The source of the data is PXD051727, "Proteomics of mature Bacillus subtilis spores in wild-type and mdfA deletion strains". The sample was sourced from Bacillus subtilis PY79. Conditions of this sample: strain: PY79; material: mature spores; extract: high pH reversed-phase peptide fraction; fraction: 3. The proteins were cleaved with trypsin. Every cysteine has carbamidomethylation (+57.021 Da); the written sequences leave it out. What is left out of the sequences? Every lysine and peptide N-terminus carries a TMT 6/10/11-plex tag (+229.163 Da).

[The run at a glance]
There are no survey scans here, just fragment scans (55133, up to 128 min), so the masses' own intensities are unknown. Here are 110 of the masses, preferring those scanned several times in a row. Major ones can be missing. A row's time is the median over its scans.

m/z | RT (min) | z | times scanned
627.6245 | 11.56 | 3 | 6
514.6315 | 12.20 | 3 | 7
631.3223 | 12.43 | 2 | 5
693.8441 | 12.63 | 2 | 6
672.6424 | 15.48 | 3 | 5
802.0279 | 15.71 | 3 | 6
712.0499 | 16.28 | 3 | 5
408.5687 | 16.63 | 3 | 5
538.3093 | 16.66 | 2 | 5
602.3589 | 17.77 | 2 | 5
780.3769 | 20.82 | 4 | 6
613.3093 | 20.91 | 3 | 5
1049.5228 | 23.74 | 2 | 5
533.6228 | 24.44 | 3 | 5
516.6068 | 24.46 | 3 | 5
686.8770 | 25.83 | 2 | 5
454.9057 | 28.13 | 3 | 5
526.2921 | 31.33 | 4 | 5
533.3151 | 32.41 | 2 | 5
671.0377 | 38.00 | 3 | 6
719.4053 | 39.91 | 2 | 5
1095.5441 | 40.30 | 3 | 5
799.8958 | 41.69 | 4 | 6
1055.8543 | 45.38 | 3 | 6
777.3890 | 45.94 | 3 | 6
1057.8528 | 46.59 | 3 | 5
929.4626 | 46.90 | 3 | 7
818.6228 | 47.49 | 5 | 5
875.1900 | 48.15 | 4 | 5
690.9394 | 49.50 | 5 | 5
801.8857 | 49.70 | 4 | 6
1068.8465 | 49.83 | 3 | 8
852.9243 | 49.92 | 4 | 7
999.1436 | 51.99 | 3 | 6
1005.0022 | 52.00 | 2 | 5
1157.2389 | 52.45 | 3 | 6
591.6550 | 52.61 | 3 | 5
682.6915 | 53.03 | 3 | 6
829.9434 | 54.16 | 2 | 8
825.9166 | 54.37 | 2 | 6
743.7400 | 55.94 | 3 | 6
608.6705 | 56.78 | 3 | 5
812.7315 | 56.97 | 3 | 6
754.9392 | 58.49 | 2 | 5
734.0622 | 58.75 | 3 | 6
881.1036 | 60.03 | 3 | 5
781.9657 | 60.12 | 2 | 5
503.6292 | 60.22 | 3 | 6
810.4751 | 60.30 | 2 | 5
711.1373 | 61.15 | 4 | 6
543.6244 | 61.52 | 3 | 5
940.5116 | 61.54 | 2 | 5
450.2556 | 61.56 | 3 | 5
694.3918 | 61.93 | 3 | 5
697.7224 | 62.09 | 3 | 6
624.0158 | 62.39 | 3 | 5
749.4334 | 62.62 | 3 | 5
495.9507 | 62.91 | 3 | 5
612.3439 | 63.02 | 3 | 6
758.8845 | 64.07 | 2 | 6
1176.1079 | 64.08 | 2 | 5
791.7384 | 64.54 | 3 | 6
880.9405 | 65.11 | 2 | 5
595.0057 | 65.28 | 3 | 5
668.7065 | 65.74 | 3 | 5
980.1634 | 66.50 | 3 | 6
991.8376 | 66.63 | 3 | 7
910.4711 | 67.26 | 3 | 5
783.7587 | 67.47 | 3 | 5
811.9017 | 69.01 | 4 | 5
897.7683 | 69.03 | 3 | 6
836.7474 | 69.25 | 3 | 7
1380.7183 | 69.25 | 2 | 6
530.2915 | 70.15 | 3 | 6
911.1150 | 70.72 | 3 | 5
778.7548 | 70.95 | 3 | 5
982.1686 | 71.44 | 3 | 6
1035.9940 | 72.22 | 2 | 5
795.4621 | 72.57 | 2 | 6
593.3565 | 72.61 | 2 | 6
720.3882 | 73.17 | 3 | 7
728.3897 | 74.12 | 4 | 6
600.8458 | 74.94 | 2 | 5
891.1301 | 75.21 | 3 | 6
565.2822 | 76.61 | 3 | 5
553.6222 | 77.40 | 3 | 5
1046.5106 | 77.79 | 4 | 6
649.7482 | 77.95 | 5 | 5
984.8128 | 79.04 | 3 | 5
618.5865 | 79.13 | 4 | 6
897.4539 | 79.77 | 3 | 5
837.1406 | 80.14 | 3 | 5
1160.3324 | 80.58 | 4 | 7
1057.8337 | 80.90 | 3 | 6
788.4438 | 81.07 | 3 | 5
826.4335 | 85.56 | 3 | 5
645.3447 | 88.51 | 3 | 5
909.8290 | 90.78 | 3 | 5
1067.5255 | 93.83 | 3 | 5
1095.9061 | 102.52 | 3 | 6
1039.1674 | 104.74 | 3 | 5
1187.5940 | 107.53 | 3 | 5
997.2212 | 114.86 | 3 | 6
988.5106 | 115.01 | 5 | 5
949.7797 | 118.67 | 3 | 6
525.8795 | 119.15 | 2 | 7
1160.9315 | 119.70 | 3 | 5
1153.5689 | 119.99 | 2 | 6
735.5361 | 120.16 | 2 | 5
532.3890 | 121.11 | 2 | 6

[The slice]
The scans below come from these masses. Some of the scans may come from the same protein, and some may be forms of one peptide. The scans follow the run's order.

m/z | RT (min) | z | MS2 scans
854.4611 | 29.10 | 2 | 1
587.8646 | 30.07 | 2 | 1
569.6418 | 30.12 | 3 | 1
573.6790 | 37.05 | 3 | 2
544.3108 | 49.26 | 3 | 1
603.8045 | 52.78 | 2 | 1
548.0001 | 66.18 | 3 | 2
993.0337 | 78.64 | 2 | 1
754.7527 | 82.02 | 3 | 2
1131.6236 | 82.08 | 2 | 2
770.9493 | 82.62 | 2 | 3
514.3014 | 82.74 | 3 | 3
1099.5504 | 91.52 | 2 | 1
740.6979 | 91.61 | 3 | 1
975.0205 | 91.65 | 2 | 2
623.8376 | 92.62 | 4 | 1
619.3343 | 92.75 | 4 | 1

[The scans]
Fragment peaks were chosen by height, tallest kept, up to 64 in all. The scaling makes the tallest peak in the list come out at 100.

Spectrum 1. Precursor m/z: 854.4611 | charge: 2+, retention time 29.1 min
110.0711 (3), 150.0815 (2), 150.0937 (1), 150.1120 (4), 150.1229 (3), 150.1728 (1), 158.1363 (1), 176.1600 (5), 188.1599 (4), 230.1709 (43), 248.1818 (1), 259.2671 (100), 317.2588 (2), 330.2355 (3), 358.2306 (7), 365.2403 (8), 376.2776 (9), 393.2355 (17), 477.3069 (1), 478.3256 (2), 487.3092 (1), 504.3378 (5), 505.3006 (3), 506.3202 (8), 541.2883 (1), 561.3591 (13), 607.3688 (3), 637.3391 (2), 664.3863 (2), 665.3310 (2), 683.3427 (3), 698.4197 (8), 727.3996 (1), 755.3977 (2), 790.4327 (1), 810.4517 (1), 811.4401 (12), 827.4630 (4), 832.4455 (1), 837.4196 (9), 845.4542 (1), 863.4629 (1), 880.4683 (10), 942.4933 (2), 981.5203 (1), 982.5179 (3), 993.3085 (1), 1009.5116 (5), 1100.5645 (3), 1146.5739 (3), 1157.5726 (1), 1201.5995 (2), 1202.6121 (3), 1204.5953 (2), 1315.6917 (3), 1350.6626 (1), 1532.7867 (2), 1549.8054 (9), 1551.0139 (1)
Leading candidate: YLTGTDEHGQK isolated at M+1 (confidence 0.99)
Peak assignments: 110.0711 immonium H, 230.1709 whole tag, 365.2403 a1, 376.2776 y1, 393.2355 b1, 478.3256 a2, 487.3092 y2-NH3, 504.3378 y2, 506.3202 b2, 561.3591 y3, 607.3688 b3, 664.3863 b4, 698.4197 y4, 827.4630 y5, 845.4542 precursor-NH3²⁺, 880.4683 b6, 942.4933 y6, 981.5203 a7, 982.5179 a7+i, 1009.5116 b7, 1100.5645 y8, 1146.5739 b8, 1201.5995 y9, 1202.6121 y9+i

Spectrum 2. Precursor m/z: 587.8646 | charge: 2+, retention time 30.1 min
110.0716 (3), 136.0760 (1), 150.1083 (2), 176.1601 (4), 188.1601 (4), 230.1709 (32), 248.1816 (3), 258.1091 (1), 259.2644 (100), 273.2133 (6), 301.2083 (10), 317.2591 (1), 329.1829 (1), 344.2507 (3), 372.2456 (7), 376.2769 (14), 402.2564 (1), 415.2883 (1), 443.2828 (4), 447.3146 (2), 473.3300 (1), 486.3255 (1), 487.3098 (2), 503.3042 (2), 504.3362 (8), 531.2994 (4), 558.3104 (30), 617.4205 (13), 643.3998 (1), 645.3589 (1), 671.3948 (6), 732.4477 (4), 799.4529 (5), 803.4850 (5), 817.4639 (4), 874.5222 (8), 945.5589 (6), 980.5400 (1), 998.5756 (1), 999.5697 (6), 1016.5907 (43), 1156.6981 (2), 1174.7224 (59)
Leading candidate: AAADIQK (confidence 0.99)
Peak assignments: 230.1709 whole tag, 258.1091 int(AAD), 273.2133 a1, 301.2083 b1, 344.2507 a2, 372.2456 b2, 376.2769 y1, 415.2883 a3, 443.2828 b3, 486.3255 y2-H2O, 487.3098 y2-NH3, 504.3362 y2, 558.3104 b4, 617.4205 y3, 643.3998 a5, 671.3948 b5, 732.4477 y4, 799.4529 b6, 803.4850 y5, 874.5222 y6, 1174.7224 precursor

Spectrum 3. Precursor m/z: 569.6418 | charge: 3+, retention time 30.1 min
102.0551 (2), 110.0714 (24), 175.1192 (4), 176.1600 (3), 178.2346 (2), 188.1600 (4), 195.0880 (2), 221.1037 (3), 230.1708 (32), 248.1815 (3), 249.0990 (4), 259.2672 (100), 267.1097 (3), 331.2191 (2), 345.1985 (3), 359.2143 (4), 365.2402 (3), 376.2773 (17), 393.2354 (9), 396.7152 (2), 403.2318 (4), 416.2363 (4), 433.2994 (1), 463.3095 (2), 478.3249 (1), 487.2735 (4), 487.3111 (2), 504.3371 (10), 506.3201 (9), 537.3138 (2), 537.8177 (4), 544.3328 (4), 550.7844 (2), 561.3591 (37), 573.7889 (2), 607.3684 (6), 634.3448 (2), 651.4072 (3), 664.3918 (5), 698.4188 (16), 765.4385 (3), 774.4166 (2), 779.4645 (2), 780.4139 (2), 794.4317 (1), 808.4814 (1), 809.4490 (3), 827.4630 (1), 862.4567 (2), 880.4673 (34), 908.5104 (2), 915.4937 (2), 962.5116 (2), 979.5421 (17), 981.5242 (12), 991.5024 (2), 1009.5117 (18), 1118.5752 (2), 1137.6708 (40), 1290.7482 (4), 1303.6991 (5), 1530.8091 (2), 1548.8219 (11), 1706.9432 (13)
Leading candidate: YLTGTDEHGQK (confidence 0.99)
Peak assignments: 102.0551 immonium E, 110.0714 immonium H, 230.1708 whole tag, 365.2402 a1, 376.2773 y1, 393.2354 b1, 478.3249 a2, 487.3111 y2-NH3, 504.3371 y2, 506.3201 b2, 544.3328 y3-NH3, 550.7844 y8²⁺, 561.3591 y3, 573.7889 b8²⁺, 607.3684 b3, 664.3918 b4, 698.4188 y4, 765.4385 b5, 809.4490 y5-H2O, 827.4630 y5, 862.4567 b6-H2O, 880.4673 b6, 991.5024 b7-H2O, 1009.5117 b7

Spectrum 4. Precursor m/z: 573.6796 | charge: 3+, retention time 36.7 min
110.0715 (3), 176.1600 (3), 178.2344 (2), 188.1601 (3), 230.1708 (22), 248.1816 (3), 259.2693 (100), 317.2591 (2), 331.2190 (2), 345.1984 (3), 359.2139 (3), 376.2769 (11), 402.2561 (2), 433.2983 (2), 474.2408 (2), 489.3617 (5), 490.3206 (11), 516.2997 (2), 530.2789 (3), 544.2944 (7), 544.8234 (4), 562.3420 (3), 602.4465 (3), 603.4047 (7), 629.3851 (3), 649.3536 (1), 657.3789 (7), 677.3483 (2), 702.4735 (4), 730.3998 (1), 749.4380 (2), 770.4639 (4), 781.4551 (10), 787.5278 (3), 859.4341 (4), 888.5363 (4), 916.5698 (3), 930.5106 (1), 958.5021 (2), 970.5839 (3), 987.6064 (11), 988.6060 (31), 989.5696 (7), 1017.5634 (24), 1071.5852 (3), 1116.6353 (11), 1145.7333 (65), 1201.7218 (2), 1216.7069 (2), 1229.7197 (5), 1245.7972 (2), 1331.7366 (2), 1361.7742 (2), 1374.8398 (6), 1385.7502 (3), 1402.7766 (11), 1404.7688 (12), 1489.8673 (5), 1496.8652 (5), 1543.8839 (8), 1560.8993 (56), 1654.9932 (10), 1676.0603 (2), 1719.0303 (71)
Leading candidate: N[+0.9840]EKGEVIGGK (confidence 0.90)
Peak assignments: 230.1708 whole tag, 345.1984 b1, 376.2769 y1, 433.2983 y2, 474.2408 b2, 490.3206 y3, 603.4047 y4, 702.4735 y5, 989.5696 a5, 1017.5634 b5, 1116.6353 b6, 1201.7218 a7, 1229.7197 b7, 1245.7972 y8, 1374.8398 y9, 1719.0303 precursor

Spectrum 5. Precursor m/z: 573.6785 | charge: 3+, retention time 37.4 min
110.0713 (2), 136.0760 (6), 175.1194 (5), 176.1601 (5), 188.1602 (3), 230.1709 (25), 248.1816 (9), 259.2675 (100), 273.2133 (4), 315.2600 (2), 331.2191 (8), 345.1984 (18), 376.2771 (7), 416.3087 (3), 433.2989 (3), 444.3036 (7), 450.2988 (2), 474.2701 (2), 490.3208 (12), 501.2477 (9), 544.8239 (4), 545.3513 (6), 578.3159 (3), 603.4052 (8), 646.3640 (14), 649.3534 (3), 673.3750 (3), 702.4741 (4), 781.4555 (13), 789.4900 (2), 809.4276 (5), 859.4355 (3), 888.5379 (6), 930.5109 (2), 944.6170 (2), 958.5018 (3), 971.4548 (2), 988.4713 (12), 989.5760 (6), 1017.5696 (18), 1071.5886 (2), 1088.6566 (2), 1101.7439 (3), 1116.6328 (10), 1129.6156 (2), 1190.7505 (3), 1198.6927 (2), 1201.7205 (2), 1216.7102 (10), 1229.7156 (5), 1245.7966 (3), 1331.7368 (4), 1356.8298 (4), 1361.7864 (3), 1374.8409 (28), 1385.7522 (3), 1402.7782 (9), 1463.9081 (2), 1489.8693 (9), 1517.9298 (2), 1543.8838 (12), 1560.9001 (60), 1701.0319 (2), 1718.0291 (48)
The same precursor as scan 4. Recurring here: scan 4's b7, y1, y2, y3, y4, y5, y8 and y9.
Leading candidate: N[+0.9840]EKGEVIGGK (confidence 0.99)
Peak assignments: 230.1709 whole tag, 345.1984 b1, 376.2771 y1, 433.2989 y2, 490.3208 y3, 603.4052 y4, 673.3750 int(EKGE), 702.4741 y5, 888.5379 y7, 989.5760 a5, 1017.5696 b5, 1116.6328 b6, 1201.7205 a7, 1229.7156 b7, 1245.7966 y8, 1356.8298 y9-H2O, 1374.8409 y9

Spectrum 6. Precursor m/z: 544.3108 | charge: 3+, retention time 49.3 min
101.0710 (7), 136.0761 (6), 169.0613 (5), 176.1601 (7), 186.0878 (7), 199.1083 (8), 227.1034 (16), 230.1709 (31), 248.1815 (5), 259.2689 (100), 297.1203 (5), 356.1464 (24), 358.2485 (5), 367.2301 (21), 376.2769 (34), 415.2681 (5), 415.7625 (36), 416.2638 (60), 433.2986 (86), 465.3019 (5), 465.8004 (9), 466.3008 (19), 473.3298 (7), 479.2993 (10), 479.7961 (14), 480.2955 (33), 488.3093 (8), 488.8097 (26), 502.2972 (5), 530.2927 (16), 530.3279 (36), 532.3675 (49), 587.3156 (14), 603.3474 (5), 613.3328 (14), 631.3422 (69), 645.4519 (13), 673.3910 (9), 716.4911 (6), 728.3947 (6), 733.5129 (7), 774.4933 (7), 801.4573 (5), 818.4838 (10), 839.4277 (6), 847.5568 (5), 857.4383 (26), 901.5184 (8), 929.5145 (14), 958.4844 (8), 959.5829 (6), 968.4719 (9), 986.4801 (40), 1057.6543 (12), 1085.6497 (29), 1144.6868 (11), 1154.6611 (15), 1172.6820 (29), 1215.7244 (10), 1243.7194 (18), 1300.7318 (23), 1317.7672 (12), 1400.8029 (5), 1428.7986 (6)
Leading candidate: HYTPEELVGK (confidence 0.99)
Peak assignments: 136.0761 immonium Y, 199.1083 int(TP), 227.1034 int(PE), 230.1709 whole tag, 356.1464 int(PEE), 367.2301 b1, 376.2769 y1, 433.2986 y2, 502.2972 a2, 530.2927 b2, 532.3675 y3, 603.3474 a3, 613.3328 b3-H2O, 631.3422 b3, 645.4519 y4, 728.3947 b4, 774.4933 y5, 839.4277 b5-H2O, 857.4383 b5, 958.4844 a6, 968.4719 b6-H2O, 986.4801 b6

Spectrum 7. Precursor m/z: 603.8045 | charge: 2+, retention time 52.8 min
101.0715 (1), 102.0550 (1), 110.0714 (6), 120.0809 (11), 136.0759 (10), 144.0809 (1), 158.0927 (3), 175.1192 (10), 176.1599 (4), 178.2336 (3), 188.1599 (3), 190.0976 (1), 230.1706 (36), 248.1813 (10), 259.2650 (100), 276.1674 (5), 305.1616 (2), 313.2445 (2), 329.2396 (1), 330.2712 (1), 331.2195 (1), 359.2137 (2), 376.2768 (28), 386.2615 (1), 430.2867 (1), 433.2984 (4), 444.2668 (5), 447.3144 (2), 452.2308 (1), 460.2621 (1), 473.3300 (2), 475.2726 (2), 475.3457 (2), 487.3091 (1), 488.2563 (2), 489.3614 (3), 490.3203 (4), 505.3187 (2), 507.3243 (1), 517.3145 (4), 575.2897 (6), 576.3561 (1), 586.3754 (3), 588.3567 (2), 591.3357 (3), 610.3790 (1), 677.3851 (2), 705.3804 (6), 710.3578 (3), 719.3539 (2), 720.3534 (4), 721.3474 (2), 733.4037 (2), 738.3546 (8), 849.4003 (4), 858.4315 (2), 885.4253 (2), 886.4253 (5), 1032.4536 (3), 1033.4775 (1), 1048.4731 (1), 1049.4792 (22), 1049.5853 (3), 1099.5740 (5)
Leading candidate: EESYFFR (confidence 0.99)
Peak assignments: 102.0550 immonium E, 120.0809 immonium F, 136.0759 immonium Y, 158.0927 y1-NH3, 175.1192 y1, 230.1706 whole tag, 305.1616 y2-NH3, 331.2195 a1, 359.2137 b1, 452.2308 y3-NH3, 460.2621 a2, 488.2563 b2, 575.2897 b3, 710.3578 a4, 719.3539 y5, 738.3546 b4, 885.4253 b5

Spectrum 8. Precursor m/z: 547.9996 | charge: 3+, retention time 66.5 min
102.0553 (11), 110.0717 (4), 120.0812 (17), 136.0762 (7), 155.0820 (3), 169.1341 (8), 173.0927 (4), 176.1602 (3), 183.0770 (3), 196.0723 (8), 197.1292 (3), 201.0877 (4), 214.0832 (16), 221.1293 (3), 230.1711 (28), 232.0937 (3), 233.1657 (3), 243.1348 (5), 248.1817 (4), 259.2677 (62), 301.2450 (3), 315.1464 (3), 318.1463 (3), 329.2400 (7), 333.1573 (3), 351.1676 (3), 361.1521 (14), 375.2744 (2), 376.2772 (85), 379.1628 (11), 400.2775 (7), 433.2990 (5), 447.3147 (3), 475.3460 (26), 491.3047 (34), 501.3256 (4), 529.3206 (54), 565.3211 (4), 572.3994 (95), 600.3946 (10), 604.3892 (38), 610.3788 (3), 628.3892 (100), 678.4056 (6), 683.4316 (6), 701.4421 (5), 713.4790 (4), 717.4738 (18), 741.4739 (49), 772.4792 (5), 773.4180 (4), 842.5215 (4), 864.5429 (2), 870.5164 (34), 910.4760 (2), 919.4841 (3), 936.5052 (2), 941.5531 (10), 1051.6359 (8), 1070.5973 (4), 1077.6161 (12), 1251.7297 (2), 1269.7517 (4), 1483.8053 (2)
Leading candidate: VAEVIEAEPVK (confidence 0.99)
Peak assignments: 102.0553 immonium E, 169.1341 int(PV-CO), 173.0927 int(AE-CO), 183.0770 int(AE-H2O), 197.1292 int(PV), 201.0877 int(AE), 230.1711 whole tag, 243.1348 int(IE), 301.2450 a1, 329.2400 b1, 376.2772 y1, 400.2775 b2, 475.3460 y2, 501.3256 a3, 529.3206 b3, 572.3994 y3, 600.3946 a4, 610.3788 b4-H2O, 628.3892 b4, 683.4316 y4-H2O, 701.4421 y4, 713.4790 a5, 741.4739 b5, 772.4792 y5, 842.5215 a6, 870.5164 b6, 941.5531 b7, 1070.5973 b8

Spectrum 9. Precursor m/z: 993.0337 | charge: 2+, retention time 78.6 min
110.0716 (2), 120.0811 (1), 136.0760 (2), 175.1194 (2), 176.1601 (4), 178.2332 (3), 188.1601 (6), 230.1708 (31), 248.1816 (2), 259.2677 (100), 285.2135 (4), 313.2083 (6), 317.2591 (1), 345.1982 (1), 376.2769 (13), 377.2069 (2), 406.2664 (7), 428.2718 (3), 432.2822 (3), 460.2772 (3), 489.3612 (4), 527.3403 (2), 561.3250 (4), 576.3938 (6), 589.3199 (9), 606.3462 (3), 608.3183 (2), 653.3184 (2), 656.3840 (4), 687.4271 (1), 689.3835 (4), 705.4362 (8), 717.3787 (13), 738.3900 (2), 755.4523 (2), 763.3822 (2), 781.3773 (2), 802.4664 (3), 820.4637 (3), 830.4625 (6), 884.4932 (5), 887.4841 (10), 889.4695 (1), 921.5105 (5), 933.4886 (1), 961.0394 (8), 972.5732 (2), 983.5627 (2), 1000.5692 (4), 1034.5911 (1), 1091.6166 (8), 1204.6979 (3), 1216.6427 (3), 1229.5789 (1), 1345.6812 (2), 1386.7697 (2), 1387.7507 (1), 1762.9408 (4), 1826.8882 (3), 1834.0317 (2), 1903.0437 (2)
Leading candidate: M[+15.9949]FEQLGITDESLK (confidence 0.99)
Peak assignments: 120.0811 immonium F, 230.1708 whole tag, 376.2769 y1, 377.2069 b1, 460.2772 b2-CH4SO, 489.3612 y2, 576.3938 y3, 589.3199 b3-CH4SO, 653.3184 b3, 687.4271 y4-H2O, 705.4362 y4, 717.3787 b4-CH4SO, 781.3773 b4, 820.4637 y5, 830.4625 b5-CH4SO, 887.4841 b6-CH4SO, 921.5105 y6, 961.0394 precursor-CH4SO²⁺, 1000.5692 b7-CH4SO, 1034.5911 y7, 1091.6166 y8, 1204.6979 y9, 1216.6427 b9-CH4SO, 1345.6812 b10-CH4SO

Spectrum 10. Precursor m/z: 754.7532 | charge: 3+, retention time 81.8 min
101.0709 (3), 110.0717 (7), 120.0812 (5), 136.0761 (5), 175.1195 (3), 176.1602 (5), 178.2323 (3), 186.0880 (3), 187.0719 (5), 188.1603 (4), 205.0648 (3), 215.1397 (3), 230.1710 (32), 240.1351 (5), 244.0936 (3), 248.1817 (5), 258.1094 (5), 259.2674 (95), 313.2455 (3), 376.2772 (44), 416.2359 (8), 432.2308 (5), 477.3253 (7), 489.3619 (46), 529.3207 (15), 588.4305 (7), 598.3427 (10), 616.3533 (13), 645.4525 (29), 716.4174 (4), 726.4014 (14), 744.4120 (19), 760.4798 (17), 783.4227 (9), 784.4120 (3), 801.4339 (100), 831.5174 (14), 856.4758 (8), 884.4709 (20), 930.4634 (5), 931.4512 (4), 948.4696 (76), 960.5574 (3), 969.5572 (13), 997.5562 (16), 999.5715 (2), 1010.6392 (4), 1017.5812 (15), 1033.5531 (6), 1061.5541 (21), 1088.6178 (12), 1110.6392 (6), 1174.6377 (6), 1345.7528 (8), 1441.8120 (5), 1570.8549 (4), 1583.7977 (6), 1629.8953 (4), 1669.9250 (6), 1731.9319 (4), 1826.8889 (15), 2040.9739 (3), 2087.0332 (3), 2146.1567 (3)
Leading candidate: GELSQGM[+15.9949]ILAGEADGVLK (confidence 0.99)
Peak assignments: 101.0709 immonium Q, 186.0880 int(QG), 187.0719 int(GE), 205.0648 int(GM[+15.9949]), 230.1710 whole tag, 244.0936 int(ADG), 258.1094 int(AGE), 376.2772 y1, 416.2359 b2, 489.3619 y2, 529.3207 b3, 588.4305 y3, 598.3427 b4-H2O, 616.3533 b4, 645.4525 y4, 716.4174 a5, 726.4014 b5-H2O, 744.4120 b5, 760.4798 y5, 783.4227 b6-H2O, 784.4120 b6-NH3, 801.4339 b6, 831.5174 y6, 884.4709 b7-CH4SO, 930.4634 b7-H2O, 931.4512 b7-NH3, 948.4696 b7, 960.5574 y7, 997.5562 b8-CH4SO, 999.5715 y8-H2O, 1017.5812 y8, 1033.5531 a8, 1061.5541 b8, 1088.6178 y9, 1110.6392 b9-CH4SO, 1174.6377 b9

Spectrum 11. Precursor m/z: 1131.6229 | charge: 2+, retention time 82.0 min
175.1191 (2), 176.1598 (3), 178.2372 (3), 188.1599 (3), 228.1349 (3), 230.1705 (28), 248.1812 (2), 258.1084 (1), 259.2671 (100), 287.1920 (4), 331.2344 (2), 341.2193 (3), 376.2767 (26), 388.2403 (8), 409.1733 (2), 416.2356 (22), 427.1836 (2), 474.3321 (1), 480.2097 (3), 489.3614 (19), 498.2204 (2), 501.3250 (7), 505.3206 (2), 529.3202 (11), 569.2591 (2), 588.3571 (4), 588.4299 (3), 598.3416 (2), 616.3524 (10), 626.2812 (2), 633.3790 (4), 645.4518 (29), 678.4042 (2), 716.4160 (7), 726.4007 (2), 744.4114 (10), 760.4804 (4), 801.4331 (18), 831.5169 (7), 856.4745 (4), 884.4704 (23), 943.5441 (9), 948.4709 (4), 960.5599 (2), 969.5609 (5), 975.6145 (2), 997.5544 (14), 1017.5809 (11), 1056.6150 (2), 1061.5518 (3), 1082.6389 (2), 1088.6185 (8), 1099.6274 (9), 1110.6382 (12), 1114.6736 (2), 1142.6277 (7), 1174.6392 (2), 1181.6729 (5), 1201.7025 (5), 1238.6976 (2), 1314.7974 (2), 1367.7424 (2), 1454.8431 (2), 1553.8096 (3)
Same neutral mass as scan 10, at another charge and at about the same time. The peaks in common include scan 10's y2, y3, y4, y5, y6, y7, y8 and y9.
Leading candidate: GELSQGM[+15.9949]ILAGEADGVLK (confidence 0.99)
Peak assignments: 230.1705 whole tag, 258.1084 int(AGE), 287.1920 b1, 376.2767 y1, 388.2403 a2, 416.2356 b2, 489.3614 y2, 501.3250 a3, 529.3202 b3, 588.3571 a4, 588.4299 y3, 598.3416 b4-H2O, 616.3524 b4, 645.4518 y4, 716.4160 a5, 726.4007 b5-H2O, 744.4114 b5, 760.4804 y5, 801.4331 b6, 831.5169 y6, 884.4704 b7-CH4SO, 948.4709 b7, 960.5599 y7, 997.5544 b8-CH4SO, 1017.5809 y8, 1061.5518 b8, 1088.6185 y9, 1099.6274 precursor-CH4SO²⁺, 1110.6382 b9-CH4SO, 1174.6392 b9, 1181.6729 b10-CH4SO, 1201.7025 y10, 1238.6976 b11-CH4SO, 1314.7974 y11, 1367.7424 b12-CH4SO, 1454.8431 y13-CH4SO, 1553.8096 b14-CH4SO

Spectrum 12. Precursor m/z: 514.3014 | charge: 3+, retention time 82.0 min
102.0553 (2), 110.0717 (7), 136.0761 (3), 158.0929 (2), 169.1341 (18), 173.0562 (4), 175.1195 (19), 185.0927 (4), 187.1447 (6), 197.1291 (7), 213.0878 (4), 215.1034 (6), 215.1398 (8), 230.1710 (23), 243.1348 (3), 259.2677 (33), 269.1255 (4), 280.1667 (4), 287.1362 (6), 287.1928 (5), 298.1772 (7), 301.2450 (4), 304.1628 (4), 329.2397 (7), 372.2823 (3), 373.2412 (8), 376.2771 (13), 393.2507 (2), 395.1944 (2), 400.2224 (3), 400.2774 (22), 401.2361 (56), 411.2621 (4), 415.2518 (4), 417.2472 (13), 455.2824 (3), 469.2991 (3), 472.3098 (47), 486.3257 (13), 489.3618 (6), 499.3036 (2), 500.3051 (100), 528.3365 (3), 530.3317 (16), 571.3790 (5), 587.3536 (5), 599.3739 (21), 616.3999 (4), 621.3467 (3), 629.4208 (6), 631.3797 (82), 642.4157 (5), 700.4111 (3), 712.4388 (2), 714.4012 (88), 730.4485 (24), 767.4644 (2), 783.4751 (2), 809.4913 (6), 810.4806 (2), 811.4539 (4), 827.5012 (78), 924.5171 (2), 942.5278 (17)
Leading candidate: GNVVDPVTLIER (confidence 0.99)
Peak assignments: 102.0553 immonium E, 158.0929 y1-NH3, 169.1341 int(PV-CO), 175.1195 y1, 185.0927 int(DP-CO), 187.1447 int(TL-CO), 197.1291 int(PV), 213.0878 int(DP), 215.1034 int(VD), 215.1398 int(TL), 230.1710 whole tag, 243.1348 int(IE), 280.1667 int(PVT-H2O), 287.1362 y2-NH3, 287.1928 b1, 298.1772 int(PVT), 304.1628 y2, 373.2412 a2, 400.2224 y3-NH3, 401.2361 b2, 411.2621 int(PVTL), 417.2472 y3, 472.3098 a3, 500.3051 b3, 530.3317 y4, 571.3790 a4, 599.3739 b4, 631.3797 y5, 712.4388 y6-H2O, 714.4012 b5, 730.4485 y6, 809.4913 y7-H2O, 810.4806 y7-NH3, 811.4539 b6, 827.5012 y7, 924.5171 y8-H2O, 942.5278 y8

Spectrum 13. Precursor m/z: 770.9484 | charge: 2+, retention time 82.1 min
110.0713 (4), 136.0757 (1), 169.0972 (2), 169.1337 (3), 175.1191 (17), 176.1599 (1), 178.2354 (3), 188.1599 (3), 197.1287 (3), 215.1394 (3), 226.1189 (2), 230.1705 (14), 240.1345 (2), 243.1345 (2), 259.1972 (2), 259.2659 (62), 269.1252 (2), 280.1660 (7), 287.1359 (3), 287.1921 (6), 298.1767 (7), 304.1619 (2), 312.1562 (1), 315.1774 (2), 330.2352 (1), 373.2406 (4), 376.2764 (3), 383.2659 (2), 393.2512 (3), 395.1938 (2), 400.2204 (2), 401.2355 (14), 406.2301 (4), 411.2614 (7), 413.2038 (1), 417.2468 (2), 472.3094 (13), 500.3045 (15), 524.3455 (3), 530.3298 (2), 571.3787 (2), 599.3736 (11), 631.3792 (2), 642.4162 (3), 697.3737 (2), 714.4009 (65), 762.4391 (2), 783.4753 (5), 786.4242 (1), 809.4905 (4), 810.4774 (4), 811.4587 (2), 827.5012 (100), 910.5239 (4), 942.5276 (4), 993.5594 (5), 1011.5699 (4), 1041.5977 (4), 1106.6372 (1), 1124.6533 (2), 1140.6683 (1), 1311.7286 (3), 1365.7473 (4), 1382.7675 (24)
The same neutral mass as scan 12, in a different charge state and at about the same time. Shared peaks include scan 12's b6, y1, y2, y3, y4, y5, y7 and y8.
Leading candidate: GNVVDPVTLIER (confidence 0.99)
Peak assignments: 169.1337 int(PV-CO), 175.1191 y1, 197.1287 int(PV), 215.1394 int(TL), 230.1705 whole tag, 243.1345 int(IE), 259.1972 a1, 280.1660 int(PVT-H2O), 287.1359 y2-NH3, 287.1921 b1, 298.1767 int(PVT), 304.1619 y2, 312.1562 int(VDP), 373.2406 a2, 400.2204 y3-NH3, 401.2355 b2, 411.2614 int(PVTL), 413.2038 int(DPVT), 417.2468 y3, 472.3094 a3, 500.3045 b3, 524.3455 int(PVTLI), 530.3298 y4, 571.3787 a4, 599.3736 b4, 631.3792 y5, 697.3737 b5-NH3, 714.4009 b5, 762.4391 precursor-NH3²⁺, 809.4905 y7-H2O, 810.4774 y7-NH3, 811.4587 b6, 827.5012 y7, 910.5239 b7, 942.5276 y8, 993.5594 b8-H2O, 1011.5699 b8, 1041.5977 y9, 1106.6372 b9-H2O, 1124.6533 b9, 1140.6683 y10

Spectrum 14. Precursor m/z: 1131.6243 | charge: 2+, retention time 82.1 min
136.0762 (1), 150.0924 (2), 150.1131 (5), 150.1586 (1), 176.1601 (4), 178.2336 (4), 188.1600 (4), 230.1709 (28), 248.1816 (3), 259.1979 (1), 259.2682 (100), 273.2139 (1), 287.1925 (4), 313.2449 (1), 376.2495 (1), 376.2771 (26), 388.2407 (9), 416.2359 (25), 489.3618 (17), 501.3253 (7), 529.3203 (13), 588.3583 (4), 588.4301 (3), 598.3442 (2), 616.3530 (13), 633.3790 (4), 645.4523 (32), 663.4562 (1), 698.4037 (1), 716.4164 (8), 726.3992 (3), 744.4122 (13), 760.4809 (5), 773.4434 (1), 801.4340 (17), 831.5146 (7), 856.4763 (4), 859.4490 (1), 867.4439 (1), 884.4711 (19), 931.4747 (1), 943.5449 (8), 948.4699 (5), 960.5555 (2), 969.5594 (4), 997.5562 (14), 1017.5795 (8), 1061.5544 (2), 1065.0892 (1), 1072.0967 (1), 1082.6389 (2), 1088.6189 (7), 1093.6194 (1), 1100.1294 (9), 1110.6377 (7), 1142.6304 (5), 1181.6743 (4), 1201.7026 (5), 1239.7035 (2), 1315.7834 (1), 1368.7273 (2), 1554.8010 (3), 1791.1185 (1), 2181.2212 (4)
Same precursor as scan 11 and at about the same time. Recurring here: that scan's y3, y4, y5, y6, y7, y8, y9 and y10.
Leading candidate: GELSQGM[+15.9949]ILAGEADGVLK (confidence 0.99)
Peak assignments: 230.1709 whole tag, 259.1979 a1, 287.1925 b1, 376.2771 y1, 388.2407 a2, 416.2359 b2, 489.3618 y2, 501.3253 a3, 529.3203 b3, 588.3583 a4, 588.4301 y3, 598.3442 b4-H2O, 616.3530 b4, 645.4523 y4, 716.4164 a5, 726.3992 b5-H2O, 744.4122 b5, 760.4809 y5, 773.4434 a6, 801.4340 b6, 831.5146 y6, 884.4711 b7-CH4SO, 948.4699 b7, 960.5555 y7, 997.5562 b8-CH4SO, 1017.5795 y8, 1061.5544 b8, 1088.6189 y9, 1110.6377 b9-CH4SO, 1181.6743 b10-CH4SO, 1201.7026 y10

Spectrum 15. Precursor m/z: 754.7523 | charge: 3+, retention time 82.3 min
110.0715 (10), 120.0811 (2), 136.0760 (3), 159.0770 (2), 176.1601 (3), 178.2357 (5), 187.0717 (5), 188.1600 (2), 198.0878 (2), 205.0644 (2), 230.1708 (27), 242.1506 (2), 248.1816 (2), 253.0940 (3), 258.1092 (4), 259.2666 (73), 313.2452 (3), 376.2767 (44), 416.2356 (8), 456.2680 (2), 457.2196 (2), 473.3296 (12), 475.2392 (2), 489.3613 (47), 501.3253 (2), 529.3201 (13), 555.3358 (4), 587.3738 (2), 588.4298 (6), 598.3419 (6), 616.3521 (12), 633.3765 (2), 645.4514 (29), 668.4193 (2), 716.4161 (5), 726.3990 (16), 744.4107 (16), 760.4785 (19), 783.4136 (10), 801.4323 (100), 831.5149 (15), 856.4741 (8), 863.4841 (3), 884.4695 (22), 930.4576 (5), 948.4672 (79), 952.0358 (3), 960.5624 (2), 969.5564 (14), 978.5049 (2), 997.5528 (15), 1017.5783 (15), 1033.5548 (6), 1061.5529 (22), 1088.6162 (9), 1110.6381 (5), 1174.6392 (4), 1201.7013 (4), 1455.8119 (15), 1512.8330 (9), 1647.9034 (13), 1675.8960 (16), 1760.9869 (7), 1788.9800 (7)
The same neutral mass as scan 14, in a different charge state and at about the same time. Recurring here: scan 14's y3, y4, y5, y6, y7, y8, y9 and y10.
Leading candidate: GELSQGM[+15.9949]ILAGEADGVLK (confidence 0.99)
Peak assignments: 159.0770 int(GE-CO), 187.0717 int(GE), 205.0644 int(GM[+15.9949]), 230.1708 whole tag, 242.1506 int(LAG), 258.1092 int(AGE), 376.2767 y1, 416.2356 b2, 489.3613 y2, 501.3253 a3, 529.3201 b3, 588.4298 y3, 598.3419 b4-H2O, 616.3521 b4, 645.4514 y4, 716.4161 a5, 726.3990 b5-H2O, 744.4107 b5, 760.4785 y5, 801.4323 b6, 831.5149 y6, 884.4695 b7-CH4SO, 930.4576 b7-H2O, 948.4672 b7, 960.5624 y7, 997.5528 b8-CH4SO, 1017.5783 y8, 1033.5548 a8, 1061.5529 b8, 1088.6162 y9, 1110.6381 b9-CH4SO, 1174.6392 b9, 1201.7013 y10

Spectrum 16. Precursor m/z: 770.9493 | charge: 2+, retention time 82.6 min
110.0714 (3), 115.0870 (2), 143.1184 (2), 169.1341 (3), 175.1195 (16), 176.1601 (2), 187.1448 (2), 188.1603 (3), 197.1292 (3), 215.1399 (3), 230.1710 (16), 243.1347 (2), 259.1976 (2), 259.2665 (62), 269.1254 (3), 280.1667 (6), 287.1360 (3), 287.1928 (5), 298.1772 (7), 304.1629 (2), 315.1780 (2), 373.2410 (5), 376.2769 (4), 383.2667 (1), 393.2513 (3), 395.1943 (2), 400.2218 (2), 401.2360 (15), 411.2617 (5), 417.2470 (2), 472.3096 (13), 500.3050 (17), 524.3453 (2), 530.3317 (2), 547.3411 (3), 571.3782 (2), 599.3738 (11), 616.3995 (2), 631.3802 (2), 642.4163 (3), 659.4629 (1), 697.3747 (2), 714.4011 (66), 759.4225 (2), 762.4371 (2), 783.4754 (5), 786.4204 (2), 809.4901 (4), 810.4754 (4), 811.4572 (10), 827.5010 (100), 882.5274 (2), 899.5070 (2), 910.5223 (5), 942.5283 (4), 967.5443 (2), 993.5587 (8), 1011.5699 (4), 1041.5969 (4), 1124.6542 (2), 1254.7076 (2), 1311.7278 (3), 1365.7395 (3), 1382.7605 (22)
The same neutral mass as scan 12, in a different charge state. Shared peaks include scan 12's b6, y1, y2, y3, y4, y5, y7 and y8.
Leading candidate: GNVVDPVTLIER (confidence 0.99)
Peak assignments: 169.1341 int(PV-CO), 175.1195 y1, 187.1448 int(TL-CO), 197.1292 int(PV), 215.1399 int(TL), 230.1710 whole tag, 243.1347 int(IE), 259.1976 a1, 280.1667 int(PVT-H2O), 287.1360 y2-NH3, 287.1928 b1, 298.1772 int(PVT), 304.1629 y2, 373.2410 a2, 400.2218 y3-NH3, 401.2360 b2, 411.2617 int(PVTL), 417.2470 y3, 472.3096 a3, 500.3050 b3, 524.3453 int(PVTLI), 530.3317 y4, 571.3782 a4, 599.3738 b4, 631.3802 y5, 697.3747 b5-NH3, 714.4011 b5, 762.4371 precursor-NH3²⁺, 809.4901 y7-H2O, 810.4754 y7-NH3, 811.4572 b6, 827.5010 y7, 882.5274 a7, 910.5223 b7, 942.5283 y8, 993.5587 b8-H2O, 1011.5699 b8, 1041.5969 y9, 1124.6542 b9, 1254.7076 y11

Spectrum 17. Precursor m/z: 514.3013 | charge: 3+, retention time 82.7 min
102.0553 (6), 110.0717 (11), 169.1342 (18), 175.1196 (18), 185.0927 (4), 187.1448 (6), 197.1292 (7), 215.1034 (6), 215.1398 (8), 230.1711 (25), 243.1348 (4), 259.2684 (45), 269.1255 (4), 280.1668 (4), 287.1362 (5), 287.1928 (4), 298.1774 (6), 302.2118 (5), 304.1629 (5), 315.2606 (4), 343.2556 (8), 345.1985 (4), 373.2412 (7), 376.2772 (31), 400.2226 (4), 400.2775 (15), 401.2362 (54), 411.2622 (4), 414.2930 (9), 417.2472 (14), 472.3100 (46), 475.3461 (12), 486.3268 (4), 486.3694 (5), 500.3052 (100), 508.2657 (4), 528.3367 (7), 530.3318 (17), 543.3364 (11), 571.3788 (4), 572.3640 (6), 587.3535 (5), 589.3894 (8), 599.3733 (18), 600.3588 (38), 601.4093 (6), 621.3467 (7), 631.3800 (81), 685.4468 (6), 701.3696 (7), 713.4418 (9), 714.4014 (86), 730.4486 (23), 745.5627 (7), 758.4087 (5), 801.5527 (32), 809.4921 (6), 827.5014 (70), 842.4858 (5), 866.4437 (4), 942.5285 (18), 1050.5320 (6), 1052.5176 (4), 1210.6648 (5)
Same neutral mass as scan 13, in a different charge state. Shared peaks include scan 13's b5, y1, y2, y3, y4, y5, y7 and y8.
Leading candidate: GNVVDPVTLIER (confidence 0.99)
Peak assignments: 102.0553 immonium E, 169.1342 int(PV-CO), 175.1196 y1, 187.1448 int(TL-CO), 197.1292 int(PV), 215.1034 int(VD), 215.1398 int(TL), 230.1711 whole tag, 243.1348 int(IE), 280.1668 int(PVT-H2O), 287.1362 y2-NH3, 287.1928 b1, 298.1774 int(PVT), 304.1629 y2, 373.2412 a2, 400.2226 y3-NH3, 401.2362 b2, 411.2622 int(PVTL), 417.2472 y3, 472.3100 a3, 500.3052 b3, 530.3318 y4, 571.3788 a4, 599.3733 b4, 631.3800 y5, 714.4014 b5, 730.4486 y6, 809.4921 y7-H2O, 827.5014 y7, 942.5285 y8

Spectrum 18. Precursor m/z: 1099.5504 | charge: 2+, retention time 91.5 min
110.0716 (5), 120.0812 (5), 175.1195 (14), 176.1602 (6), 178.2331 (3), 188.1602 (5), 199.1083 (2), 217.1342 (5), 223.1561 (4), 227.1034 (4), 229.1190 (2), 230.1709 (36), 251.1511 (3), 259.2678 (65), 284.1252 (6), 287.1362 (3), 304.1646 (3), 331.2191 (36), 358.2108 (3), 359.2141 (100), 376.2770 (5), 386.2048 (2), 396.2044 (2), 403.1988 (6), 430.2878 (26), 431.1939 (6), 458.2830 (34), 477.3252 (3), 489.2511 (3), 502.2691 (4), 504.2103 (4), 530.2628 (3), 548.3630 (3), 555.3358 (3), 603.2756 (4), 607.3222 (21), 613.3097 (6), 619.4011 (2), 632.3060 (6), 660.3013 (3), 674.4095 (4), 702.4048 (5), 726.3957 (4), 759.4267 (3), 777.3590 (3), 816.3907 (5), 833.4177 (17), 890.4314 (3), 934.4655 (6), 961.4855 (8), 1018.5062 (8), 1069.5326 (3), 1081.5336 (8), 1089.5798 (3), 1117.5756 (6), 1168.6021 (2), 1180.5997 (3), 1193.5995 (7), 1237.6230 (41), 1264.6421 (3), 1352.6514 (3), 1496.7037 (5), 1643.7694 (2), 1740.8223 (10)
Leading candidate: EVPFGSDGVFTPEGFVER (confidence 0.99)
Peak assignments: 120.0812 immonium F, 175.1195 y1, 199.1083 int(TP), 227.1034 int(PE), 229.1190 int(VE), 230.1709 whole tag, 284.1252 int(PEG), 287.1362 y2-NH3, 304.1646 y2, 331.2191 a1, 359.2141 b1, 386.2048 y3-NH3, 430.2878 a2, 431.1939 int(PEGF), 458.2830 b2, 504.2103 int(PFGSD), 530.2628 int(PEGFV), 555.3358 b3, 607.3222 y5, 674.4095 a4, 702.4048 b4, 759.4267 b5, 816.3907 y7-NH3, 833.4177 y7, 934.4655 y8, 961.4855 b7, 1018.5062 b8, 1081.5336 y9, 1089.5798 a9, 1117.5756 b9, 1180.5997 y10, 1237.6230 y11, 1264.6421 b10, 1352.6514 y12, 1496.7037 y14, 1643.7694 y15, 1740.8223 y16

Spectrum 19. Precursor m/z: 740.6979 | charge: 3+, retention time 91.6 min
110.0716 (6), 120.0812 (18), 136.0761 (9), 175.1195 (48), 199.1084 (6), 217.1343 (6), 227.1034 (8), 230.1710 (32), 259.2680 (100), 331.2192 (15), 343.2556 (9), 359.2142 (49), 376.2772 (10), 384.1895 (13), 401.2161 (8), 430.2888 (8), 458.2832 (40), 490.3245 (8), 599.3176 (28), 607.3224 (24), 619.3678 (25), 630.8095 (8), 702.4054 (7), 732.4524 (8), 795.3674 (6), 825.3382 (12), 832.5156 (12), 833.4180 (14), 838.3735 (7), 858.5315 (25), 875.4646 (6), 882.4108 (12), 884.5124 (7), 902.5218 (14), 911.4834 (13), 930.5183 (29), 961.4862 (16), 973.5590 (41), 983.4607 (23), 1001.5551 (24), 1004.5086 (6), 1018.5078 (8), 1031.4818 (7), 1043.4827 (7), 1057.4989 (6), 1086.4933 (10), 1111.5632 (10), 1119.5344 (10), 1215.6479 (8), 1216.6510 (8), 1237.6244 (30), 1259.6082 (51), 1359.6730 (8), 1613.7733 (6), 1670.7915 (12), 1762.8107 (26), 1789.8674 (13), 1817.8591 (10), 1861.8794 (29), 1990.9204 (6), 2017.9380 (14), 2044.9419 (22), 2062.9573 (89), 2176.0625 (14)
Against scan 18, this peptide measures about 21.99 Da heavier. Recurring here: that scan's b1, b2, b4, y1, y5, y7 and y11. Moved by the same mass: that scan's b7 to 983.4607, y16 to 1762.8107.
Leading candidate: EVPFGSDGVFTPEGFVER plus a sodium ion in place of a proton (+21.982 Da), site not determined (confidence 0.90)
Peak assignments: 120.0812 immonium F, 175.1195 y1, 230.1710 whole tag, 331.2192 a1, 359.2142 b1, 430.2888 a2, 458.2832 b2, 607.3224 y5, 702.4054 b4, 833.4180 y7, 983.4607 b7, 1237.6244 y11, 1613.7733 b13, 1670.7915 b14, 1762.8107 y16, 1789.8674 a15, 1817.8591 b15, 1861.8794 y17

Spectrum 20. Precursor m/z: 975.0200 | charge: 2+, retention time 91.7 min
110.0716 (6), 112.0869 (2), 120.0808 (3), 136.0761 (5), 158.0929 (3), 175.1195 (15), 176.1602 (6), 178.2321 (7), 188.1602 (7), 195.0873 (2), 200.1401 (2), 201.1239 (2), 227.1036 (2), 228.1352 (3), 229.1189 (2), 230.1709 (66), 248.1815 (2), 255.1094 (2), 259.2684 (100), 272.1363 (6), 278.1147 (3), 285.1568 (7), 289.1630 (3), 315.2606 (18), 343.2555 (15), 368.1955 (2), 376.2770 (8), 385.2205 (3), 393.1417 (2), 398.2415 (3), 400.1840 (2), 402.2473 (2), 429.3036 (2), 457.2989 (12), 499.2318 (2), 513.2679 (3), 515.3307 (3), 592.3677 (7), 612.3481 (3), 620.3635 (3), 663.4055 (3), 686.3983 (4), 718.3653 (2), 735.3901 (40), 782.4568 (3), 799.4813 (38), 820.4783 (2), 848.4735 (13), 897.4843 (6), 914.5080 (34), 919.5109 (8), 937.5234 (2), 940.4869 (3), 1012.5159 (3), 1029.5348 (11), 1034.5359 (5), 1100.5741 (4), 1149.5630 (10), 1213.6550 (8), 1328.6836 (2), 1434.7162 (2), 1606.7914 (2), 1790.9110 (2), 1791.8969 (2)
Leading candidate: INYDLAN[+0.9840]DLGNLLNR isolated at M+1 (confidence 0.90)
Peak assignments: 112.0869 immonium R-NH3, 136.0761 immonium Y, 158.0929 y1-NH3, 175.1195 y1, 200.1401 int(NL-CO), 201.1239 int(DL-CO), 228.1352 int(NL), 229.1189 int(DL), 230.1709 whole tag, 272.1363 y2-NH3, 278.1147 int(NY), 285.1568 int(LGN), 289.1630 y2, 315.2606 a1, 343.2555 b1, 385.2205 y3-NH3, 393.1417 int(NYD), 398.2415 int(LGNL), 400.1840 int(DLGN), 402.2473 y3, 429.3036 a2, 457.2989 b2, 515.3307 y4, 592.3677 a3, 612.3481 y5-NH3, 620.3635 b3, 686.3983 y6, 718.3653 b4-NH3, 735.3901 b4, 782.4568 y7-NH3, 799.4813 y7, 820.4783 a5, 848.4735 b5, 897.4843 y8-NH3, 914.5080 y8, 919.5109 b6, 1012.5159 y9-NH3, 1029.5348 y9, 1034.5359 b7, 1100.5741 y10, 1149.5630 b8, 1213.6550 y11, 1328.6836 y12

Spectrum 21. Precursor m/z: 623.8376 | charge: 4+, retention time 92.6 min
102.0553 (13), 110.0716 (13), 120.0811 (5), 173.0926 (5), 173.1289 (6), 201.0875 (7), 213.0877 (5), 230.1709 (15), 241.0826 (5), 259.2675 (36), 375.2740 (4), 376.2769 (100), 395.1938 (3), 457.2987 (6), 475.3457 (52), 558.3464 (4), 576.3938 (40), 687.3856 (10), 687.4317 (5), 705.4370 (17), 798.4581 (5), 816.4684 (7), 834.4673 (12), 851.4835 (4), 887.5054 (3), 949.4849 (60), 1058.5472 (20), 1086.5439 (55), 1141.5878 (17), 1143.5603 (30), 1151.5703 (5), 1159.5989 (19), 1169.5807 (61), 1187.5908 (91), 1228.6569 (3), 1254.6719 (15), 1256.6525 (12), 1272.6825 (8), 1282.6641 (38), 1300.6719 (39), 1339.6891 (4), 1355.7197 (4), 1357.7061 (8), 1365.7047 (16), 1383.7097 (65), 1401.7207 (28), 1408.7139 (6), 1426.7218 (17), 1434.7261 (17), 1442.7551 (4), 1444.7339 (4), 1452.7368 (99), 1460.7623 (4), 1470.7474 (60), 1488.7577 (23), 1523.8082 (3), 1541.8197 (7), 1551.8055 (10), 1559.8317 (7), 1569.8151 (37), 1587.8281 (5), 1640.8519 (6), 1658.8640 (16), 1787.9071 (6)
Leading candidate: GAVTEFDHTLTSVAEETVK (confidence 0.99)
Peak assignments: 102.0553 immonium E, 110.0716 immonium H, 120.0811 immonium F, 173.0926 int(AE-CO), 201.0875 int(AE), 230.1709 whole tag, 376.2769 y1, 457.2987 b3, 475.3457 y2, 558.3464 b4, 576.3938 y3, 687.3856 b5, 687.4317 y4-H2O, 705.4370 y4, 816.4684 y5-H2O, 887.5054 y6-H2O, 949.4849 b7, 1058.5472 a8, 1086.5439 b8, 1159.5989 a9, 1169.5807 b9-H2O, 1187.5908 b9, 1272.6825 a10, 1282.6641 b10-H2O, 1300.6719 b10, 1383.7097 b11-H2O, 1401.7207 b11, 1460.7623 a12, 1470.7474 b12-H2O, 1488.7577 b12, 1559.8317 a13, 1569.8151 b13-H2O, 1587.8281 b13, 1640.8519 b14-H2O, 1658.8640 b14, 1787.9071 b15

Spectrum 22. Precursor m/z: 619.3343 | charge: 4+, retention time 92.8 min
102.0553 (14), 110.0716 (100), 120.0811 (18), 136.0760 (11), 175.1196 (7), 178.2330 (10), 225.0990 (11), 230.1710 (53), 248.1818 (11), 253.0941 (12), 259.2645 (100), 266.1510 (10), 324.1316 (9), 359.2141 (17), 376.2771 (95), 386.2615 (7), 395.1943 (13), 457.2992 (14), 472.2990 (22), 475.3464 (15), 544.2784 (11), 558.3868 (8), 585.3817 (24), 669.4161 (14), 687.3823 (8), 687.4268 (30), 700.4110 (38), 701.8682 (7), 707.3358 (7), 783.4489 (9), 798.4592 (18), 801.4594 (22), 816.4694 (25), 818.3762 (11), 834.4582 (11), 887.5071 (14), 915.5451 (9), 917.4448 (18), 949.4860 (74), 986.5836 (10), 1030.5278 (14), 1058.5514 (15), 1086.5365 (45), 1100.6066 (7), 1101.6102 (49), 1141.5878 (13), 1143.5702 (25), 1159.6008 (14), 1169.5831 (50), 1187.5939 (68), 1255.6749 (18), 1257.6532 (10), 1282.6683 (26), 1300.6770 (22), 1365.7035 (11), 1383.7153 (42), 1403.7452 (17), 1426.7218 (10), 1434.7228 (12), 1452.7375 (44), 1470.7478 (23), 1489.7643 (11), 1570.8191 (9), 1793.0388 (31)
Against scan 21, this peptide measures about 18.01 Da lighter. Recurring here: that scan's b3, b7, b8, b9, b10, y1 and y2. Shifted by that mass: that scan's y3 to 558.3868, y4 to 687.4268.
Leading candidate: GAVTEFDHTLTSVAEET[-18.0106]VK (confidence 0.80) or GAVTEFDHTLTSVAEE[-18.0106]TVK (confidence 0.10)
The site of the modification is ambiguous.
Peak assignments, assuming the first: 102.0553 immonium E, 110.0716 immonium H, 120.0811 immonium F, 225.0990 int(DH-CO), 230.1710 whole tag, 253.0941 int(DH), 376.2771 y1, 457.2992 b3, 475.3464 y2, 558.3868 y3, 669.4161 y4-H2O, 687.4268 y4, 798.4592 y5-H2O, 816.4694 y5, 834.4582 b6, 887.5071 y6, 949.4860 b7, 986.5836 y7, 1058.5514 a8, 1086.5365 b8, 1159.6008 a9, 1169.5831 b9-H2O, 1187.5939 b9, 1282.6683 b10-H2O, 1300.6770 b10, 1383.7153 b11-H2O, 1470.7478 b12-H2O

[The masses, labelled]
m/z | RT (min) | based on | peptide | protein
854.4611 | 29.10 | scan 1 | YLTGTDEHGQK isolated at M+1 | metG
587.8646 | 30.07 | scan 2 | AAADIQK | metG
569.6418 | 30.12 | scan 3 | YLTGTDEHGQK | metG
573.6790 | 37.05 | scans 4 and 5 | N[+0.9840]EKGEVIGGK | metG
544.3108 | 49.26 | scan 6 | HYTPEELVGK | metG
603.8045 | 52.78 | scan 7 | EESYFFR | metG
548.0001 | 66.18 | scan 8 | VAEVIEAEPVK | metG
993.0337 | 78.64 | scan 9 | M[+15.9949]FEQLGITDESLK | metG
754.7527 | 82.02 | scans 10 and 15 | GELSQGM[+15.9949]ILAGEADGVLK | metG
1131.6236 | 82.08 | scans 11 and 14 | GELSQGM[+15.9949]ILAGEADGVLK | metG
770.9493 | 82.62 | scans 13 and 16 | GNVVDPVTLIER | metG
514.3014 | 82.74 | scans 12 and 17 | GNVVDPVTLIER | metG
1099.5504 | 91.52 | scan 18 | EVPFGSDGVFTPEGFVER | metG
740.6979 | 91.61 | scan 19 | EVPFGSDGVFTPEGFVER with a sodium ion in place of a proton (+21.982 Da) (unlocalised) | metG
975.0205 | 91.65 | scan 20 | INYDLAN[+0.9840]DLGNLLNR isolated at M+1 | metG
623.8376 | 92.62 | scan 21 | GAVTEFDHTLTSVAEETVK | metG
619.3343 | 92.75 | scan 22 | GAVTEFDHTLTSVAEET[-18.0106]VK (site uncertain) | metG

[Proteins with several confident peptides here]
- Scans 1, 2, 3, 4, 5, 6, 7, 8, 9, 10, 11, 12, 13, 14, 15, 16, 17, 18, 19, 20, 21 and 22: 12 peptides of Methionine--tRNA ligase (metG, P37465). These scans cover residues 48-58, 77-83, 148-157, 170-176, 317-328, 341-373, 391-409, 485-497, 572-582, 608-617 and 632-649 of its 664 residues.